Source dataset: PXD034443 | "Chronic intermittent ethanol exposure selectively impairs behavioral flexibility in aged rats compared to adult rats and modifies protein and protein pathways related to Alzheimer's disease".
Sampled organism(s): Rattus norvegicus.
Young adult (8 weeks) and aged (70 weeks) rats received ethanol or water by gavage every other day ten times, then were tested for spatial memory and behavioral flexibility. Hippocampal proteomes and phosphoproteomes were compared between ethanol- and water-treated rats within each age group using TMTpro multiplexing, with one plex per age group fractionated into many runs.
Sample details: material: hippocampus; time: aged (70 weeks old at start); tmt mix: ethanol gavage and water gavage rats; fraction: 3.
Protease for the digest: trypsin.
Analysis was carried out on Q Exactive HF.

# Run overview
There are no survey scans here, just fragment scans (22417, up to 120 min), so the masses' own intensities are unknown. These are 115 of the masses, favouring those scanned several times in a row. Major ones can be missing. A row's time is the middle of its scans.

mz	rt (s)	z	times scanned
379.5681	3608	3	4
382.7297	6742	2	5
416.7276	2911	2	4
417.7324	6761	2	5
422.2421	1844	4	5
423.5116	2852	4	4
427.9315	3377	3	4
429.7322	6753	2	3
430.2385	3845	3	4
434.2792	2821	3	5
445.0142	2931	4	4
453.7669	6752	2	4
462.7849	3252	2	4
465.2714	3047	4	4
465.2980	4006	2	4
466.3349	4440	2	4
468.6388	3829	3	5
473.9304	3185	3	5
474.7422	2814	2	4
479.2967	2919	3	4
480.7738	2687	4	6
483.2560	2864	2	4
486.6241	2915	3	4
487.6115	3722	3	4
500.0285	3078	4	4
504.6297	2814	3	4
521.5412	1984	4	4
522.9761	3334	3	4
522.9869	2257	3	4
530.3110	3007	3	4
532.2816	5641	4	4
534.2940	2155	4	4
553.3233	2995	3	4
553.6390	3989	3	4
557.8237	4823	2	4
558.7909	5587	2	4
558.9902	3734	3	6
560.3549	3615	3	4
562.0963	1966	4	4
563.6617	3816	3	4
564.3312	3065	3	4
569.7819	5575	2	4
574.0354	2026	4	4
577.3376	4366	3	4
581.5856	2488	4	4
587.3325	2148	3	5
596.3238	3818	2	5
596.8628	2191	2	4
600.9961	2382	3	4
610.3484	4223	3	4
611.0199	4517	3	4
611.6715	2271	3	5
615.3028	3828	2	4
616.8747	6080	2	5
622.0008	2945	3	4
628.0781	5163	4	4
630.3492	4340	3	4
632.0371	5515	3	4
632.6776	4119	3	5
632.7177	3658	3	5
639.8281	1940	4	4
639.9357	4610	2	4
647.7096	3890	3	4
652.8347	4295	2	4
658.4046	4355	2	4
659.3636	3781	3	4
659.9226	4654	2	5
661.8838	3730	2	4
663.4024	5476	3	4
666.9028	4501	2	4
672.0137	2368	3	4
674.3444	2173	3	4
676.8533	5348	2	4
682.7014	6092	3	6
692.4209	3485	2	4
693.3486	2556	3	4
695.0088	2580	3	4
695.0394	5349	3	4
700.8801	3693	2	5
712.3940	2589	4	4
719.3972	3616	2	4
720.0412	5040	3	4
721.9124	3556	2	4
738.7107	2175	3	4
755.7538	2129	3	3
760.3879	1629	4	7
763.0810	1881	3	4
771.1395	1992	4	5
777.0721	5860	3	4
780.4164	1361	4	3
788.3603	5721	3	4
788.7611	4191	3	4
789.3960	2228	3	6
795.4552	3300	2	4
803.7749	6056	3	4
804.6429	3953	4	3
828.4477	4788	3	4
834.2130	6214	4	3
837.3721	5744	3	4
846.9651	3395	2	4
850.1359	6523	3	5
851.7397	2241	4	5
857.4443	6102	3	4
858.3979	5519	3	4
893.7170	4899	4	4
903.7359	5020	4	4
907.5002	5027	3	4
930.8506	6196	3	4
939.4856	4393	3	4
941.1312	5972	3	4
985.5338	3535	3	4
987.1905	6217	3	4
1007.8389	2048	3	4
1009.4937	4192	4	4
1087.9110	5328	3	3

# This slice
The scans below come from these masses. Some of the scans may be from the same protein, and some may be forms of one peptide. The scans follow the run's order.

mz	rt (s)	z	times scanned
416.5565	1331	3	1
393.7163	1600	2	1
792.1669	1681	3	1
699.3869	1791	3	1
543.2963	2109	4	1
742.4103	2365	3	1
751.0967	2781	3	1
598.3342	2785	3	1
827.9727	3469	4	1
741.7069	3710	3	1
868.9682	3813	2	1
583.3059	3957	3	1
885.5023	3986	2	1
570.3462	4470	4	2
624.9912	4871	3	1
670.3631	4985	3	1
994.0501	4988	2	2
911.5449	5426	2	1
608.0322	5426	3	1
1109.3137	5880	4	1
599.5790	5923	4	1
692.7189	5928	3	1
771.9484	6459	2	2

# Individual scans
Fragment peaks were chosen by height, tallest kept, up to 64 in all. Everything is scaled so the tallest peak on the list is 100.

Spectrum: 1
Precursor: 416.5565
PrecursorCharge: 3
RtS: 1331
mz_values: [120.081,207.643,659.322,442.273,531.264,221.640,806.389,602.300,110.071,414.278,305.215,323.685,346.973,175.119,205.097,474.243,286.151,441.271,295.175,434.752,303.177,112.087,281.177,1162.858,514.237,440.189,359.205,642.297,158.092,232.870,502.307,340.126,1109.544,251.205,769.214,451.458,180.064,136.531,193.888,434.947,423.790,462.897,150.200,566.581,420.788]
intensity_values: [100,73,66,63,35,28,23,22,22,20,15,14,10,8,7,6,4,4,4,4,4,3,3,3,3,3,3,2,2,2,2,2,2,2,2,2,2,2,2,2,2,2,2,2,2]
Fragment matches: 175.12 y1, 303.18 y2, 474.24 y4, 531.26 y5, 602.30 y6, 659.32 y7, 806.39 y8, 442.27 b1, 221.64 b1²⁺, 295.18 b2²⁺, 323.69 b3²⁺, 359.21 b4²⁺, 158.09 y1-NH3, 286.15 y2-NH3, 514.24 y5-NH3, 642.30 y7-NH3, 414.28 a1, 205.10 int(FG), 110.07 imm H, 112.09 imm R-NH3, 120.08 imm F, 305.22 intact tag
Assignment: (+304.21)-HFGAGGNQR (prob. 99%)
Source protein: Vacuolar protein sorting-associated protein 35 (Vps35, A0A8I6AI89)

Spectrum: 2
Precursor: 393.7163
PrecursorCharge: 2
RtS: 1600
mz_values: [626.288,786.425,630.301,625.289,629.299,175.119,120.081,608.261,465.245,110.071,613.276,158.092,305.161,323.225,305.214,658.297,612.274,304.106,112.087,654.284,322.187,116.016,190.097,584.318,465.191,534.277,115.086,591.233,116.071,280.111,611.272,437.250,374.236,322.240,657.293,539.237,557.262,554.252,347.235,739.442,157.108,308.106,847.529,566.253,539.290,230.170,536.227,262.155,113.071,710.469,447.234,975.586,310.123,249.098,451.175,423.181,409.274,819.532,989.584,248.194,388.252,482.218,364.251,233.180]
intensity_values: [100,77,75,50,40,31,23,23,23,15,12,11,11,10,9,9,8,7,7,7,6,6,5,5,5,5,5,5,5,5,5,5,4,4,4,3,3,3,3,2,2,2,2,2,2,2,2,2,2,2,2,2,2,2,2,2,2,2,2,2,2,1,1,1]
Fragment matches: none
Assignment: unidentified

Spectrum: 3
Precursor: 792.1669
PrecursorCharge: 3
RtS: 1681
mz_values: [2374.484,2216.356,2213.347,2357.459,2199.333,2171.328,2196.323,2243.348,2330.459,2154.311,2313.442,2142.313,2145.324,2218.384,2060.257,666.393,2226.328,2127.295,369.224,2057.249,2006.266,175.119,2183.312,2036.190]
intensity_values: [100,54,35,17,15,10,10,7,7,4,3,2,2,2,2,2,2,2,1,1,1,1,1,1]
Fragment matches: 175.12 y1, 369.22 y3, 666.39 y6, 2006.27 b10, 2183.31 b12-NH3, 2374.48 prec
Assignment: (+304.21)-K(+304.21)K(+304.21)PNATRPVTPPR (prob. 90%)
Source protein: Serine/threonine-protein phosphatase PP1-gamma catalytic subunit (Ppp1cc, P63088)

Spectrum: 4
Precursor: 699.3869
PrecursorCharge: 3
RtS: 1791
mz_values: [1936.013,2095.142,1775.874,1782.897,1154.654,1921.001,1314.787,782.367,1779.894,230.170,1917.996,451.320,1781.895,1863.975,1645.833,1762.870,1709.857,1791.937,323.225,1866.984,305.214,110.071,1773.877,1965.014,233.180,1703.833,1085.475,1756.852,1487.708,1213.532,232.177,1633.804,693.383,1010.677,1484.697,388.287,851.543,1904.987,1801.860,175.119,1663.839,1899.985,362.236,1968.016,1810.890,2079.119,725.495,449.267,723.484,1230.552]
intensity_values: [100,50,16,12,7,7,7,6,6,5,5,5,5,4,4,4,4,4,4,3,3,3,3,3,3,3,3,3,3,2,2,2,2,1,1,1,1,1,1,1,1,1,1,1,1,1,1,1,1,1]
Fragment matches: 451.32 y1, 1314.79 y6, 362.24 b1, 449.27 b2, 782.37 b5, 1085.48 b8, 1213.53 b9, 1645.83 b10, 693.38 prec-H2O³⁺, 305.21 intact tag
Assignment: (+304.21)-GSSMDSSEQK(+304.21)K(+304.21) (prob. 90%)
Source protein: Rho GTPase-activating protein 12 (Arhgap12, A0A8I6AN18)

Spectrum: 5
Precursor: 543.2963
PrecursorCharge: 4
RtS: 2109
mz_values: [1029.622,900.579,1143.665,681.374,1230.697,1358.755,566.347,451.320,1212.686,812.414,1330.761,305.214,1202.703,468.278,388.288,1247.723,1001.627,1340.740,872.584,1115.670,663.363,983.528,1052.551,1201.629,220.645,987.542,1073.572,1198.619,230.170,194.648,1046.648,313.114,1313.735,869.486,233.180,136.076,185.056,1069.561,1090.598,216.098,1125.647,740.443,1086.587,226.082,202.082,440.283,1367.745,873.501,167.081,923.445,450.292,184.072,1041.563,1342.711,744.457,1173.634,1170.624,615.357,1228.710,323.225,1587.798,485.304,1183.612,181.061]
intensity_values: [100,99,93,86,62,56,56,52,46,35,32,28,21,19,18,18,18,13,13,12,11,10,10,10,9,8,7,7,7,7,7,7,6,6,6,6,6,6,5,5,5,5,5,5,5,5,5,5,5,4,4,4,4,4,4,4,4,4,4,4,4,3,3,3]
Fragment matches: 451.32 y1, 566.35 y2, 681.37 y3, 812.41 y4, 468.28 b1, 900.58 b2, 1029.62 b3, 1143.67 b4, 1230.70 b5, 1358.76 b6, 663.36 y3-H2O, 923.45 y5-NH3, 1125.65 b4-H2O, 1212.69 b5-H2O, 1340.74 b6-H2O, 1587.80 b8-NH3, 440.28 a1, 872.58 a2, 1001.63 a3, 1115.67 a4, 1202.70 a5, 1330.76 a6, 184.07 int(NS-H2O), 202.08 int(NS), 216.10 int(SQ), 136.08 imm Y, 305.21 intact tag
Assignment: (+304.21)-YK(+304.21)ENSQMDDK(+304.21) (prob. 99%)
Source protein: Vacuolar protein sorting-associated protein 35 (Vps35, A0A8I6AI89)

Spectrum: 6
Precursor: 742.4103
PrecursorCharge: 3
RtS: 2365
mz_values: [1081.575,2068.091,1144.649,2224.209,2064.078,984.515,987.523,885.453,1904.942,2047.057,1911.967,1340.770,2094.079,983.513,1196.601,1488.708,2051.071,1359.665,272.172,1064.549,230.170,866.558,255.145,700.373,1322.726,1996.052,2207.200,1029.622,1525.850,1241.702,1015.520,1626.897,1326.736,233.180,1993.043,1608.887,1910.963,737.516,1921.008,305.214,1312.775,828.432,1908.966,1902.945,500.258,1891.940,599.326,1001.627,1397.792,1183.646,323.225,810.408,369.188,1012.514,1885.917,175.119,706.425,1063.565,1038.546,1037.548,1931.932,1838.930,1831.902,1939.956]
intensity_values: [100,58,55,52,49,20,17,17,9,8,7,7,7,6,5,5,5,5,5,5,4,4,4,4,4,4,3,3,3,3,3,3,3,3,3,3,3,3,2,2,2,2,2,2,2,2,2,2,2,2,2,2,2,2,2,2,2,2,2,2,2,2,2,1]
Fragment matches: 175.12 y1, 272.17 y2, 500.26 y4, 599.33 y5, 700.37 y6, 828.43 y7, 885.45 y8, 984.52 y9, 1081.58 y10, 1196.60 y11, 1359.67 y12, 1488.71 y13, 737.52 b1, 866.56 b2, 1029.62 b3, 1144.65 b4, 1241.70 b5, 1340.77 b6, 1397.79 b7, 1525.85 b8, 1626.90 b9, 255.15 y2-NH3, 369.19 y3-NH3, 1063.57 y10-H2O, 1064.55 y10-NH3, 1608.89 b9-H2O, 1001.63 a3, 1312.78 a6, 305.21 intact tag
Assignment: (+304.21)-K(+304.21)EYDPVGQTVNNPR (prob. 99%)
Source protein: Exportin-2 (Cse1l, A0ABK0L107)

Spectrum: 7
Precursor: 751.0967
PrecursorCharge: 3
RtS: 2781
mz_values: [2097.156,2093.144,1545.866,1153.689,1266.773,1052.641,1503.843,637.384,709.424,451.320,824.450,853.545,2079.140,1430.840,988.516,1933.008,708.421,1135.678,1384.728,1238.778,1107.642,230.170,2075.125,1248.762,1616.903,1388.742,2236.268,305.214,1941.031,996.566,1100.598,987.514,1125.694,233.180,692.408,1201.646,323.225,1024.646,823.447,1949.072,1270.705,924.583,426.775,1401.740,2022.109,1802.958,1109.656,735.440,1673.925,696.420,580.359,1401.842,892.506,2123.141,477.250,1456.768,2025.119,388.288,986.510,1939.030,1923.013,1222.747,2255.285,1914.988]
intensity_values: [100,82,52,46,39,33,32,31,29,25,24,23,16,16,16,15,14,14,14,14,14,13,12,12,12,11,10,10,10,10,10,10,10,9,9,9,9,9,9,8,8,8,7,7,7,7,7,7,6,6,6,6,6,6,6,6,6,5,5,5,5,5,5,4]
Fragment matches: 451.32 y1, 580.36 y2, 637.38 y3, 708.42 y4, 823.45 y5, 986.51 y6, 426.78 b2²⁺, 305.21 intact tag
Assignment: (+304.21)-K(+304.21)DAQTLYDAGEK(+304.21) (prob. 90%)
Source protein: Annexin A3 (Anxa3, P14669)

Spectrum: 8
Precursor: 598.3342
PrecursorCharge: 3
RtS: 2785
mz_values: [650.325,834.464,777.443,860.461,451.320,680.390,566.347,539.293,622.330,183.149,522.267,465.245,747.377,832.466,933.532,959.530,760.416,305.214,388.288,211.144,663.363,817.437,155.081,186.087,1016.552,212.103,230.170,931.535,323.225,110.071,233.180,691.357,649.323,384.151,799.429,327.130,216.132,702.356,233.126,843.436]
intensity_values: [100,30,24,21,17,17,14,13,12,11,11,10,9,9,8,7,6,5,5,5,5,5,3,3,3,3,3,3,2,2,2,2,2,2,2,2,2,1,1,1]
Fragment matches: 451.32 y1, 566.35 y2, 680.39 y3, 777.44 y4, 834.46 y5, 933.53 y6, 465.25 b1, 522.27 b2, 650.33 b3, 747.38 b4, 860.46 b5, 959.53 b6, 1016.55 b7, 663.36 y3-NH3, 760.42 y4-NH3, 817.44 y5-NH3, 843.44 b5-NH3, 622.33 a3, 832.47 a5, 931.54 a6, 155.08 int(GP), 183.15 int(PL-CO), 186.09 int(GQ), 211.14 int(PL), 212.10 int(PN), 327.13 int(PND), 384.15 int(GPND), 305.21 intact tag
Assignment: (+304.21)-C(+57.02)GQPLVGPNDK(+304.21) (prob. 99%)
Source protein: phosphatidylinositol-3,5-bisphosphate 3-phosphatase (Mtmr1, A0A8I5Y1D5)

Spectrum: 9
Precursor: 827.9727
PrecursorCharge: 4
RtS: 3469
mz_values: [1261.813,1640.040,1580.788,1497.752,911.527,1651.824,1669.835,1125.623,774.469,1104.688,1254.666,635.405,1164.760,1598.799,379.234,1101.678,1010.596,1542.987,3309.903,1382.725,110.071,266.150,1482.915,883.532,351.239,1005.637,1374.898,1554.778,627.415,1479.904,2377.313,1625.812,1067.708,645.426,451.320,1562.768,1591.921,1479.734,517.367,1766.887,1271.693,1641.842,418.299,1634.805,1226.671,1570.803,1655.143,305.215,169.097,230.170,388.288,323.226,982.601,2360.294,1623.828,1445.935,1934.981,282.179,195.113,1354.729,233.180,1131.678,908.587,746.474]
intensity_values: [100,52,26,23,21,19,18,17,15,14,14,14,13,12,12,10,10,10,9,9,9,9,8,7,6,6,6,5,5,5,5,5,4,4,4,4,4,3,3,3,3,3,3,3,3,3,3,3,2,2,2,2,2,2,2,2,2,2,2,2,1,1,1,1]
Fragment matches: 451.32 y1, 635.41 y3, 1067.71 y4, 1164.76 y5, 1261.81 y6, 1374.90 y7, 1445.94 y8, 1542.99 y9, 1640.04 y10, 418.30 b1, 517.37 b2, 645.43 b3, 774.47 b4, 911.53 b5, 1010.60 b6, 1125.62 b7, 1254.67 b8, 1382.73 b9, 1497.75 b10, 1598.80 b11, 1669.84 b12, 1766.89 b13, 1934.98 b15, 627.42 b3-H2O, 1479.73 b10-H2O, 1580.79 b11-H2O, 1651.82 b12-H2O, 746.47 a4, 883.53 a5, 982.60 a6, 1226.67 a8, 1354.73 a9, 1570.80 a11, 1641.84 a12, 169.10 int(AP), 195.11 int(PP), 266.15 int(APP), 282.18 int(PAL), 379.23 int(PPAL), 908.59 int(PALPPK(+304.21)), 110.07 imm H, 305.22 intact tag
Assignment: (+304.21)-LVQEHVDEQDTAPPALPPK(+304.21)PSK(+304.21) (prob. 99%)
Source protein: Phosphatidylinositol 3-kinase regulatory subunit beta (Pik3r2, A6KA00)

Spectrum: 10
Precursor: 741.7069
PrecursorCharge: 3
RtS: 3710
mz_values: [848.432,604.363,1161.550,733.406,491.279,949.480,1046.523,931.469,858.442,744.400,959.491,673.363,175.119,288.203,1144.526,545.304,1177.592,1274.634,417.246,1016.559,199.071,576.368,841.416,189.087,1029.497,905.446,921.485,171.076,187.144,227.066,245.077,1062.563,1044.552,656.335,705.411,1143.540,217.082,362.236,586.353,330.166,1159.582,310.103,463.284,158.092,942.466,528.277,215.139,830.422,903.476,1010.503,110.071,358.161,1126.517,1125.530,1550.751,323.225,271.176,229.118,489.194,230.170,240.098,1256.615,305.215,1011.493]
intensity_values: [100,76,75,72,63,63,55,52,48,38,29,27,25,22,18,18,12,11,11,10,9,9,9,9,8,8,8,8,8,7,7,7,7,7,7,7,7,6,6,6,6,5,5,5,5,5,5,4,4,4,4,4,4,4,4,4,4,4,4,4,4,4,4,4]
Fragment matches: 175.12 y1, 288.20 y2, 417.25 y3, 545.30 y4, 673.36 y5, 744.40 y6, 858.44 y7, 959.49 y8, 1046.52 y9, 1161.55 y10, 1274.63 y11, 362.24 b1, 491.28 b2, 604.36 b3, 733.41 b4, 848.43 b5, 949.48 b6, 1062.56 b7, 1177.59 b8, 1550.75 b12, 158.09 y1-NH3, 271.18 y2-NH3, 528.28 y4-NH3, 656.34 y5-NH3, 841.42 y7-NH3, 942.47 y8-NH3, 1029.50 y9-NH3, 1143.54 y10-H2O, 1144.53 y10-NH3, 1256.62 y11-H2O, 586.35 b3-H2O, 830.42 b5-H2O, 931.47 b6-H2O, 1044.55 b7-H2O, 1159.58 b8-H2O, 463.28 a2, 576.37 a3, 705.41 a4, 921.49 a6, 171.08 int(ST-H2O), 187.14 int(TL-CO), 189.09 int(ST), 199.07 int(DT-H2O), 215.14 int(TL), 217.08 int(DT), 227.07 int(ED-H2O), 229.12 int(LD), 245.08 int(ED), 330.17 int(DTL), 358.16 int(LED), 305.22 intact tag
Assignment: (+304.21)-GELEDTLDSTNAQQELR (prob. 99%)
Source protein: Myosin heavy chain 14 (Myh14, A0A8I6A9A3)

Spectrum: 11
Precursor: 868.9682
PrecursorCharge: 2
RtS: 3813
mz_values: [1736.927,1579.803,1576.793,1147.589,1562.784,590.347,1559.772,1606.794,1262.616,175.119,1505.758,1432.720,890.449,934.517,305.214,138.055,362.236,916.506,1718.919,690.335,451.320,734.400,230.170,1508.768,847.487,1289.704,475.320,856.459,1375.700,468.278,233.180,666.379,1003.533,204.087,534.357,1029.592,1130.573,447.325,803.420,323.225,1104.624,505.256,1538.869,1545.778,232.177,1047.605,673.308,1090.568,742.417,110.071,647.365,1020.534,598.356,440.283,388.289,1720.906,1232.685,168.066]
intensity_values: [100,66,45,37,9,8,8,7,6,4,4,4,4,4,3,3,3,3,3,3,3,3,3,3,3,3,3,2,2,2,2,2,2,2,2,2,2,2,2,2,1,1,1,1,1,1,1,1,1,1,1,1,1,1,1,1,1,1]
Fragment matches: 175.12 y1, 505.26 y5, 690.34 y7, 803.42 y8, 890.45 y9, 1003.53 y10, 1090.57 y11, 1147.59 y12, 1262.62 y13, 1375.70 y14, 362.24 b1, 475.32 b2, 590.35 b3, 647.37 b4, 734.40 b5, 847.49 b6, 934.52 b7, 1047.61 b8, 1104.62 b9, 1232.69 b10, 1289.70 b11, 673.31 y7-NH3, 916.51 b7-H2O, 1029.59 b8-H2O, 1545.78 b14-NH3, 447.33 a2, 1736.93 prec, 305.21 intact tag
Assignment: (+304.21)-GIDGSLSIGQGMAAR (prob. 99%)
Source protein: Cyclin-dependent kinase-like 5 (Cdkl5, A0ABK0LP10)

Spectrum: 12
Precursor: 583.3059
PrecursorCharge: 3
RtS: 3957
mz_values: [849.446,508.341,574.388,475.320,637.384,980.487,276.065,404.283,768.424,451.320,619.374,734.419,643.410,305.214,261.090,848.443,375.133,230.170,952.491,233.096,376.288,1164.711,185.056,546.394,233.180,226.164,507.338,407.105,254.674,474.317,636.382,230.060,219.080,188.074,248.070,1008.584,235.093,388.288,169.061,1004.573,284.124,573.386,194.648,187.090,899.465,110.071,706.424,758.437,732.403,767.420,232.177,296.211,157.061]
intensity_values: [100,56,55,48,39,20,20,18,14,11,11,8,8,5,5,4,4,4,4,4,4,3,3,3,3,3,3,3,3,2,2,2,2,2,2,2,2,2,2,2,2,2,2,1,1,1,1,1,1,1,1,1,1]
Fragment matches: 451.32 y1, 226.16 y1²⁺, 508.34 y2, 254.67 y2²⁺, 637.38 y3, 768.42 y4, 899.47 y5, 404.28 b1, 475.32 b2, 574.39 b3, 734.42 b4, 849.45 b5, 980.49 b6, 619.37 y3-H2O, 376.29 a1, 546.39 a3, 706.42 a4, 952.49 a6, 233.10 int(ME-CO), 248.07 int(C(+57.02)D-CO), 261.09 int(ME), 276.07 int(C(+57.02)D), 375.13 int(VC(+57.02)D), 407.11 int(C(+57.02)DM), 305.21 intact tag
Assignment: (+304.21)-VAVC(+57.02)DMMEGK(+304.21) (prob. 99%)
Source protein: Ubiquitin-conjugating enzyme E2 Z (Ube2z, Q3B7D1)

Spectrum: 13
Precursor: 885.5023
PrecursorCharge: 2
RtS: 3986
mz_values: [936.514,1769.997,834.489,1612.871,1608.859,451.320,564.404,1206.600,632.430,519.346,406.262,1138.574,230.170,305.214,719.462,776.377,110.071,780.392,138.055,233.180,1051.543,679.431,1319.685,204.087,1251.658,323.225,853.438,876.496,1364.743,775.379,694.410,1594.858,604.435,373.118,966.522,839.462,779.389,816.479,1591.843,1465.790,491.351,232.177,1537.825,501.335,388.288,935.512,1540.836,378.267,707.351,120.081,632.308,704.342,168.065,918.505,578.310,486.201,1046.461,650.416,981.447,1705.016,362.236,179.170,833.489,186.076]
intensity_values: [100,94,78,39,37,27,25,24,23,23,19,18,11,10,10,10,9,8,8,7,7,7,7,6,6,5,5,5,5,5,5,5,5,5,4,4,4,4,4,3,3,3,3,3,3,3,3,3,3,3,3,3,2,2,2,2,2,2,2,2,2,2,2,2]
Fragment matches: 451.32 y1, 564.40 y2, 679.43 y3, 839.46 y4, 936.51 y5, 1051.54 y6, 1138.57 y7, 1251.66 y8, 1364.74 y9, 406.26 b1, 519.35 b2, 632.43 b3, 719.46 b4, 834.49 b5, 1206.60 b8, 1319.69 b9, 918.51 y5-H2O, 501.34 b2-H2O, 816.48 b5-H2O, 378.27 a1, 491.35 a2, 604.44 a3, 876.50 prec-H2O²⁺, 1770.00 prec, 373.12 int(DPC(+57.02)), 486.20 int(PC(+57.02)DI), 305.21 intact tag
Assignment: (+304.21)-TLISDPC(+57.02)DIK(+304.21) (prob. 99%)
Source protein: Protein arginine N-methyltransferase 3 (Prmt3, O70467)

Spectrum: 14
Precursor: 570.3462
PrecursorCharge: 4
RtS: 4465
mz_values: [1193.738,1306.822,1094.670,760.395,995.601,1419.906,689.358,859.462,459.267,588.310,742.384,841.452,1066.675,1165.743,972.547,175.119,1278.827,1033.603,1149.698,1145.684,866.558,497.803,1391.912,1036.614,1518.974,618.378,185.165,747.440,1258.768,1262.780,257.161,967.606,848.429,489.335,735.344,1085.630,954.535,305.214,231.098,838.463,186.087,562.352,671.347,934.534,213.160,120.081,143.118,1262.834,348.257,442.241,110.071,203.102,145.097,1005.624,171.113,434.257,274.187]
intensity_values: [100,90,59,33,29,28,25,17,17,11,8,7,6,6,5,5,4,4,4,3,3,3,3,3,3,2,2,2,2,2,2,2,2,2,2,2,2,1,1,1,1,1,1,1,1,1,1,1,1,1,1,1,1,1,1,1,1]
Fragment matches: 175.12 y1, 274.19 y2, 459.27 y4, 588.31 y5, 689.36 y6, 760.40 y7, 859.46 y8, 972.55 y9, 1085.63 y10, 434.26 b1, 866.56 b2, 995.60 b3, 1094.67 b4, 1193.74 b5, 1306.82 b6, 1419.91 b7, 1518.97 b8, 257.16 y2-NH3, 442.24 y4-NH3, 671.35 y6-H2O, 742.38 y7-H2O, 841.45 y8-H2O, 954.54 y9-H2O, 967.61 a3, 1066.68 a4, 1165.74 a5, 1278.83 a6, 1391.91 a7, 143.12 int(VA-CO), 171.11 int(VA), 185.17 int(VL-CO), 186.09 int(GQ), 203.10 int(TE-CO), 213.16 int(VL), 231.10 int(TE), 562.35 int(K(+304.21)E), 305.21 intact tag
Assignment: (+304.21)-EK(+304.21)EVVLLVATEGQVR (prob. 99%)
Source protein: Aggrecan core protein (Acan, P07897)

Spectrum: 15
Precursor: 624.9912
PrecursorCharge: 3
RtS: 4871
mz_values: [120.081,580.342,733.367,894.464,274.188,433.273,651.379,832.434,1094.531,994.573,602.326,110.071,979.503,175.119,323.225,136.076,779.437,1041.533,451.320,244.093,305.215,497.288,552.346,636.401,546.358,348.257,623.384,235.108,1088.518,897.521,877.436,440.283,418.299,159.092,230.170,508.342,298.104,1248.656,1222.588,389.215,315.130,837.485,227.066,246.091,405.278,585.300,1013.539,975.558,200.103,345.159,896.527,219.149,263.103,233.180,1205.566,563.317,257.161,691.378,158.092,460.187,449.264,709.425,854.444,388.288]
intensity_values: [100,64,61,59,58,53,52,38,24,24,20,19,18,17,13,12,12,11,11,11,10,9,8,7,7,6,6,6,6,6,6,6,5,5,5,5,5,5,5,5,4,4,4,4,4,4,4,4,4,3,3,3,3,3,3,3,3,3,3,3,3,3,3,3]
Fragment matches: 175.12 y1, 274.19 y2, 389.22 y3, 602.33 y5, 733.37 y6, 832.43 y7, 979.50 y8, 1094.53 y9, 1222.59 y10, 433.27 b1, 580.34 b2, 651.38 b3, 779.44 b4, 894.46 b5, 1041.53 b6, 158.09 y1-NH3, 257.16 y2-NH3, 585.30 y5-NH3, 1205.57 y10-NH3, 563.32 b2-NH3, 877.44 b5-NH3, 405.28 a1, 552.35 a2, 623.38 a3, 1013.54 a6, 200.10 int(AQ), 235.11 int(DF-CO), 244.09 int(QD), 246.09 int(MN), 263.10 int(DF), 315.13 int(AQD), 345.16 int(VMN), 460.19 int(MNVD), 120.08 imm F, 305.22 intact tag
Assignment: (+304.21)-QFAQDFVMNVDVR (prob. 99%)
Source protein: Protein arginine N-methyltransferase 3 (Prmt3, O70467)

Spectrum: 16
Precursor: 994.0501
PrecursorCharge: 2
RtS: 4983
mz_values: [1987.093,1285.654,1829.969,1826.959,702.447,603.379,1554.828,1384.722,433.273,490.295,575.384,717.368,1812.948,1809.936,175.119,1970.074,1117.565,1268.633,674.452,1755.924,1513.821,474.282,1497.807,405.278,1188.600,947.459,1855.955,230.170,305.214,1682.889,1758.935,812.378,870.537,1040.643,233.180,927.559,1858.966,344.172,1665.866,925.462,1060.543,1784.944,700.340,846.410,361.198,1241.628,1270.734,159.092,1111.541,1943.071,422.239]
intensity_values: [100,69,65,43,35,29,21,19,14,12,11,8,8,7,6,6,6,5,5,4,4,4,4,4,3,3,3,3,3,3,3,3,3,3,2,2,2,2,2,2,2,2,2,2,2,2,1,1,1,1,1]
Fragment matches: 175.12 y1, 361.20 y2, 474.28 y3, 717.37 y5, 846.41 y6, 947.46 y7, 1060.54 y8, 1117.57 y9, 1188.60 y10, 1285.65 y11, 1384.72 y12, 1497.81 y13, 1554.83 y14, 433.27 b1, 490.30 b2, 603.38 b3, 702.45 b4, 870.54 b6, 927.56 b7, 1040.64 b8, 1270.73 b10, 1513.82 b12, 344.17 y2-NH3, 700.34 y5-NH3, 1268.63 y11-NH3, 405.28 a1, 575.38 a3, 674.45 a4, 1987.09 prec, 159.09 imm W, 305.21 intact tag
Assignment: (+304.21)-QGIVPAGLTENELWR (prob. 99%)
Source protein: Sideroflexin-1 (Sfxn1, Q63965)

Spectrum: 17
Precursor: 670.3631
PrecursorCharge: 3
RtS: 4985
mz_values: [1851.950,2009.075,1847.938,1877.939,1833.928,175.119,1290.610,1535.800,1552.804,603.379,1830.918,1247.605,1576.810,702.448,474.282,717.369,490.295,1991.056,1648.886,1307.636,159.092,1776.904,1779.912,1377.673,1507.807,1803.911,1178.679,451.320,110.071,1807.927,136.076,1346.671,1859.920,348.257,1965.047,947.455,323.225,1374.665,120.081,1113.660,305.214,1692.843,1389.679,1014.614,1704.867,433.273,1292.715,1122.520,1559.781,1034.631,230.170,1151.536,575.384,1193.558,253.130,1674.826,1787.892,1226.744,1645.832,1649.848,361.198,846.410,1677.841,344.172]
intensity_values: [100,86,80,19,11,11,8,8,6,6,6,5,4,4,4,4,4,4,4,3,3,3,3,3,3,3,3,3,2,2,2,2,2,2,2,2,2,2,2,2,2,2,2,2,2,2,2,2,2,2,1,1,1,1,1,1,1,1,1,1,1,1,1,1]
Fragment matches: none
Assignment: unknown

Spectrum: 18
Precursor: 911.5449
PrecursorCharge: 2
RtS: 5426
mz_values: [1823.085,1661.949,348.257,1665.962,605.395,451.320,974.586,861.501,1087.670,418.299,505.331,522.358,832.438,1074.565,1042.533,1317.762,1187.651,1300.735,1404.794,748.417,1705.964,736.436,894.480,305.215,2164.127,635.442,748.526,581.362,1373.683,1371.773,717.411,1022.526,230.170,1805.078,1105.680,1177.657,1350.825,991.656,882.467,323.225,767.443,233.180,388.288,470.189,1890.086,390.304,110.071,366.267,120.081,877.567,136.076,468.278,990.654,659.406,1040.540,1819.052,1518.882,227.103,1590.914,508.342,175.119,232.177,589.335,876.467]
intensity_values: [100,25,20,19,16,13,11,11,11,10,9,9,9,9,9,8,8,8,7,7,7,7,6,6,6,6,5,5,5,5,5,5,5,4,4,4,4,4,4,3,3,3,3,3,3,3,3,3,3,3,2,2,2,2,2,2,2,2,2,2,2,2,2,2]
Fragment matches: 451.32 y1, 522.36 y2, 635.44 y3, 748.53 y4, 877.57 y5, 990.65 y6, 1105.68 y7, 1317.76 y9, 1404.79 y10, 418.30 b1, 505.33 b2, 717.41 b4, 832.44 b5, 1074.57 b7, 1187.65 b8, 1300.74 b9, 1371.77 b10, 1087.67 y7-H2O, 390.30 a1, 305.22 intact tag
Assignment: (+304.21)-LSPDDLELLAK(+304.21) (prob. 99%)
Source protein: Ecotropic viral integration site 5 (Evi5, A0A8I5ZM01)

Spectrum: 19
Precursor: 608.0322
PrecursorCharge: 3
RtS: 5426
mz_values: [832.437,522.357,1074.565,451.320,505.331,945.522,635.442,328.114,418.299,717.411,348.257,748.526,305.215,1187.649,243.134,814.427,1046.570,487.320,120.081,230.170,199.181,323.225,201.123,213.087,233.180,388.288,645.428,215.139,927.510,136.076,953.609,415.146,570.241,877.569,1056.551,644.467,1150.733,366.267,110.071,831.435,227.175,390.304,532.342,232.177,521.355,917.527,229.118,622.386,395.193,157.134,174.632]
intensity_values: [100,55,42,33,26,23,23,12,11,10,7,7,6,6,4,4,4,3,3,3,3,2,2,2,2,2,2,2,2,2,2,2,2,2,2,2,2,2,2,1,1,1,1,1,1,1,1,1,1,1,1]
The same neutral mass as scan 18, at another charge and at about the same time. The peaks in common include that scan's b5, b7, b8, y1, y2, y3, y4 and y5.
Fragment matches: 451.32 y1, 522.36 y2, 635.44 y3, 748.53 y4, 877.57 y5, 418.30 b1, 505.33 b2, 717.41 b4, 832.44 b5, 945.52 b6, 1074.57 b7, 1187.65 b8, 487.32 b2-H2O, 814.43 b5-H2O, 927.51 b6-H2O, 1056.55 b7-H2O, 390.30 a1, 917.53 a6, 1046.57 a7, 199.18 int(LL-CO), 201.12 int(DL-CO), 213.09 int(PD), 215.14 int(LE-CO), 227.18 int(LL), 229.12 int(DL), 243.13 int(LE), 328.11 int(PDD), 415.15 int(SPDD), 570.24 int(PDDLE), 305.22 intact tag
Assignment: (+304.21)-LSPDDLELLAK(+304.21) (prob. 99%)
Source protein: Ecotropic viral integration site 5 (Evi5, A0A8I5ZM01)

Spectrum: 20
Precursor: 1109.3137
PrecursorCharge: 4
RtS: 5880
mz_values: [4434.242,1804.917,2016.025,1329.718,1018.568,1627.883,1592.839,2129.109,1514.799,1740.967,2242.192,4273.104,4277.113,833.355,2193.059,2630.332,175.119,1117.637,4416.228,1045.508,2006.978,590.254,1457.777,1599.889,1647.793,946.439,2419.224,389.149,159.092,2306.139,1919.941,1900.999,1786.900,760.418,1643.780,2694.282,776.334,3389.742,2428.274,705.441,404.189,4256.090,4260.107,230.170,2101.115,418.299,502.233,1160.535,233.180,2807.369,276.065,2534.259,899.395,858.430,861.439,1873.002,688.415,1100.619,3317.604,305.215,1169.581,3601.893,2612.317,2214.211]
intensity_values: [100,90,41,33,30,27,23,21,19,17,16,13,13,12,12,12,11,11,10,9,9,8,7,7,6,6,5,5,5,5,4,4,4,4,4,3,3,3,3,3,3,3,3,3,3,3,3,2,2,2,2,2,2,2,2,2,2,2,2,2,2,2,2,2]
Fragment matches: 175.12 y1, 404.19 y3, 590.25 y5, 776.33 y6, 833.36 y7, 946.44 y8, 1045.51 y9, 1160.54 y10, 1592.84 y11, 1804.92 y13, 1919.94 y14, 2006.98 y15, 2193.06 y16, 2306.14 y17, 2419.22 y18, 2534.26 y19, 2694.28 y20, 2807.37 y21, 3317.60 y26, 418.30 b1, 705.44 b3, 1018.57 b6, 1117.64 b7, 1329.72 b9, 1457.78 b10, 1514.80 b11, 1627.88 b12, 1740.97 b13, 1901.00 b14, 2016.03 b15, 2129.11 b16, 2242.19 b17, 2428.27 b18, 2630.33 b20, 3389.74 b24, 3601.89 b26, 4260.11 b32, 1786.90 y13-H2O, 688.42 b3-NH3, 1100.62 b7-NH3, 2612.32 b20-H2O, 1599.89 a12, 1873.00 a14, 2101.12 a16, 2214.21 a17, 4434.24 prec, 276.07 int(C(+57.02)D), 389.15 int(LC(+57.02)D), 502.23 int(LLC(+57.02)D), 760.42 int(DPDK(+304.21)), 159.09 imm W, 305.22 intact tag
Assignment: (+304.21)-IMRPTDVPDQGLLC(+57.02)DLLWSDPDK(+304.21)DVLGWGENDR (prob. 99%)
Source protein: Serine/threonine-protein phosphatase PP1-gamma catalytic subunit (Ppp1cc, P63088)

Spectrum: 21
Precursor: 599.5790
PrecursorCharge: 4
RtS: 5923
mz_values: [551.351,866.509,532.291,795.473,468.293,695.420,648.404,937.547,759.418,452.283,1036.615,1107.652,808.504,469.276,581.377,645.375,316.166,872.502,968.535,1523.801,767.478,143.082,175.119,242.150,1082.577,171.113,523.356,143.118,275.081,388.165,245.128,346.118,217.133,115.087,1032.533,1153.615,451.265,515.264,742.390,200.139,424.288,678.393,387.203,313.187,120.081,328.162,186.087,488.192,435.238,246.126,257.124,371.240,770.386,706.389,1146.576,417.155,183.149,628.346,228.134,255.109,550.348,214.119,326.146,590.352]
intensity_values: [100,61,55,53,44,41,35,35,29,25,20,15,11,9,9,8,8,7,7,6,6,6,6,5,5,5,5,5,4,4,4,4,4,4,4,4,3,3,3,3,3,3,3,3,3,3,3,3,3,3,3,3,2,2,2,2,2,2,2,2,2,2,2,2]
Fragment matches: 175.12 y1, 435.24 y3, 532.29 y4, 645.38 y5, 759.42 y6, 872.50 y7, 1032.53 y8, 1146.58 y9, 452.28 b1, 551.35 b2, 648.40 b3, 795.47 b4, 866.51 b5, 937.55 b6, 1036.62 b7, 1107.65 b8, 1523.80 b12, 371.24 y3-CH4SO, 468.29 y4-CH4SO, 515.26 y4-NH3, 581.38 y5-CH4SO, 628.35 y5-NH3, 695.42 y6-CH4SO, 742.39 y6-NH3, 808.50 y7-CH4SO, 968.54 y8-CH4SO, 1082.58 y9-CH4SO, 1153.62 y10-CH4SO, 424.29 a1, 523.36 a2, 767.48 a4, 115.09 int(AA-CO), 143.08 int(AA), 143.12 int(AV-CO), 171.11 int(AV), 186.09 int(AN), 200.14 int(IN-CO), 214.12 int(AAA), 217.13 int(PF-CO), 228.13 int(IN), 242.15 int(AAV), 245.13 int(PF), 257.12 int(AAN), 275.08 int(NC(+57.02)), 313.19 int(AAVA), 316.17 int(PFA), 328.16 int(AAAN), 346.12 int(ANC(+57.02)), 387.20 int(PFAA), 388.17 int(NC(+57.02)I), 417.16 int(AANC(+57.02)), 120.08 imm F
Assignment: (+304.21)-FVPFAAVAAANC(+57.02)INIPLM(+15.99)R (prob. 99%)
Source protein: Sideroflexin-1 (Sfxn1, Q63965) (or a close relative)

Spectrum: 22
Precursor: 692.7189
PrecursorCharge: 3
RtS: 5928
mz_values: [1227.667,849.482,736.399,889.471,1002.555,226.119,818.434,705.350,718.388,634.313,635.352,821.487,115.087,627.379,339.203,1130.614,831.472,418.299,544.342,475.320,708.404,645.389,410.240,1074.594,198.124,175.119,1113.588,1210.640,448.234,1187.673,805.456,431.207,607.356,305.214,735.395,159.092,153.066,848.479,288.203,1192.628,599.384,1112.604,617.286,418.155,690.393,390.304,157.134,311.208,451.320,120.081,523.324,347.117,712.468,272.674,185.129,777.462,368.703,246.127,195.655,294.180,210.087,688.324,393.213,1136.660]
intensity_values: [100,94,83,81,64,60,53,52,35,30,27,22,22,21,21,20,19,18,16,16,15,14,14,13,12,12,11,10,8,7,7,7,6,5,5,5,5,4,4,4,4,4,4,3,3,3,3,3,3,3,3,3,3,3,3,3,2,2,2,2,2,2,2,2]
Fragment matches: 175.12 y1, 288.20 y2, 448.23 y3, 634.31 y4, 705.35 y5, 818.43 y6, 889.47 y7, 1002.56 y8, 1130.61 y9, 1227.67 y10, 418.30 b1, 475.32 b2, 635.35 b3, 736.40 b4, 849.48 b5, 1074.59 b7, 1187.67 b8, 431.21 y3-NH3, 617.29 y4-NH3, 688.32 y5-NH3, 1113.59 y9-NH3, 1210.64 y10-NH3, 718.39 b4-H2O, 831.47 b5-H2O, 390.30 a1, 607.36 a3, 708.40 a4, 821.49 a5, 157.13 int(LA-CO), 185.13 int(LA), 198.12 int(PQ-CO), 226.12 int(PQ), 339.20 int(LPQ), 347.12 int(WC(+57.02)), 410.24 int(PQLA), 418.16 int(AWC(+57.02)), 523.32 int(PQLAI), 159.09 imm W, 305.21 intact tag
Assignment: (+304.21)-LGC(+57.02)TLPQLAIAWC(+57.02)LR (prob. 99%)
Source protein: Voltage-gated potassium channel subunit beta-2 (Kcnab2, P62483)

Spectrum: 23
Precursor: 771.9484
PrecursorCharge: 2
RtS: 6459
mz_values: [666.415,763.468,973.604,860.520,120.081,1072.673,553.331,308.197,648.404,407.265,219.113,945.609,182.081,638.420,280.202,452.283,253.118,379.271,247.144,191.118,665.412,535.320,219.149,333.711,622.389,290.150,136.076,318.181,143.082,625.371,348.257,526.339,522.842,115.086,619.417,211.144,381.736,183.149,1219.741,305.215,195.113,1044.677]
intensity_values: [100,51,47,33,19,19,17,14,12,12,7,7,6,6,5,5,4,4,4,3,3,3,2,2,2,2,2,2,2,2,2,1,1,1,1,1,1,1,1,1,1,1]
Fragment matches: 182.08 y1, 253.12 y2, 452.28 b1, 553.33 b2, 666.42 b3, 763.47 b4, 860.52 b5, 973.60 b6, 1072.67 b7, 1219.74 b8, 535.32 b2-H2O, 648.40 b3-H2O, 638.42 a3, 945.61 a6, 1044.68 a7, 115.09 int(AA-CO), 143.08 int(AA), 183.15 int(LP-CO), 191.12 int(FA-CO), 195.11 int(PP), 211.14 int(LP), 219.11 int(FA), 219.15 int(VF-CO), 247.14 int(VF), 290.15 int(FAA), 308.20 int(LPP), 318.18 int(VFA), 407.27 int(PPLV), 625.37 int(PPLVFA), 120.08 imm F, 136.08 imm Y, 305.22 intact tag
Assignment: (+304.21)-FTLPPLVFAAY (prob. 99%)
Source protein: Vacuolar protein sorting-associated protein 35 (Vps35, A0A8I6AI89)

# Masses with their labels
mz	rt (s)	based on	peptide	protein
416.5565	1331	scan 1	(+304.21)-HFGAGGNQR	Vps35
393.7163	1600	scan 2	not assigned	-
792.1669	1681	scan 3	(+304.21)-K(+304.21)K(+304.21)PNATRPVTPPR	Ppp1cc
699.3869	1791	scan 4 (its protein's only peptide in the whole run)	(+304.21)-GSSMDSSEQK(+304.21)K(+304.21)	Arhgap12 (rests on one peptide)
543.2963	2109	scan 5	(+304.21)-YK(+304.21)ENSQMDDK(+304.21)	Vps35
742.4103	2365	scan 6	(+304.21)-K(+304.21)EYDPVGQTVNNPR	Cse1l
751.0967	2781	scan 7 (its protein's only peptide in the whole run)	(+304.21)-K(+304.21)DAQTLYDAGEK(+304.21)	Anxa3 (rests on one peptide)
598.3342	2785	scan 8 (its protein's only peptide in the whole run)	(+304.21)-C(+57.02)GQPLVGPNDK(+304.21)	Mtmr1 (rests on one peptide)
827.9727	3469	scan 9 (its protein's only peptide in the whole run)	(+304.21)-LVQEHVDEQDTAPPALPPK(+304.21)PSK(+304.21)	Pik3r2 (rests on one peptide)
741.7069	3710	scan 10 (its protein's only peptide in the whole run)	(+304.21)-GELEDTLDSTNAQQELR	Myh14 (rests on one peptide)
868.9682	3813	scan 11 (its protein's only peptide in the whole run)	(+304.21)-GIDGSLSIGQGMAAR	Cdkl5 (rests on one peptide)
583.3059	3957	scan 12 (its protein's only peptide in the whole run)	(+304.21)-VAVC(+57.02)DMMEGK(+304.21)	Ube2z (rests on one peptide)
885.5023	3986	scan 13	(+304.21)-TLISDPC(+57.02)DIK(+304.21)	Prmt3
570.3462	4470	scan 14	(+304.21)-EK(+304.21)EVVLLVATEGQVR	Acan
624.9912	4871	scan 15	(+304.21)-QFAQDFVMNVDVR	Prmt3
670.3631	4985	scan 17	not assigned	-
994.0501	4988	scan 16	(+304.21)-QGIVPAGLTENELWR	Sfxn1
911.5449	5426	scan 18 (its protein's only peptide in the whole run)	(+304.21)-LSPDDLELLAK(+304.21)	Evi5 (rests on one peptide)
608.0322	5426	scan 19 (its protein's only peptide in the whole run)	(+304.21)-LSPDDLELLAK(+304.21)	Evi5 (rests on one peptide)
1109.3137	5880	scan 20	(+304.21)-IMRPTDVPDQGLLC(+57.02)DLLWSDPDK(+304.21)DVLGWGENDR	Ppp1cc
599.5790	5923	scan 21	(+304.21)-FVPFAAVAAANC(+57.02)INIPLM(+15.99)R	Sfxn1 (or a close relative)
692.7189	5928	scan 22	(+304.21)-LGC(+57.02)TLPQLAIAWC(+57.02)LR	Kcnab2
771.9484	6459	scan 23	(+304.21)-FTLPPLVFAAY	Vps35

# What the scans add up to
- Scans 1, 5 and 23: 3 peptides of Vacuolar protein sorting-associated protein 35 (Vps35, A0A8I6AI89). These scans cover residues 516-524, 527-537 and 543-552 of its 796 residues.
- Scans 3 and 20: 2 peptides of Serine/threonine-protein phosphatase PP1-gamma catalytic subunit (Ppp1cc, P63088). These scans cover residues 189-221 and 302-314 of its 323 residues.
- Scans 13 and 15: 2 peptides of Protein arginine N-methyltransferase 3 (Prmt3, O70467). These scans cover residues 186-198 and 408-417 of its 528 residues.
- Scans 16 and 21: 2 peptides of Sideroflexin-1 (Sfxn1, Q63965). These scans cover residues 56-70 and 179-197 of its 322 residues. 1 of the peptides could also come from a close relative.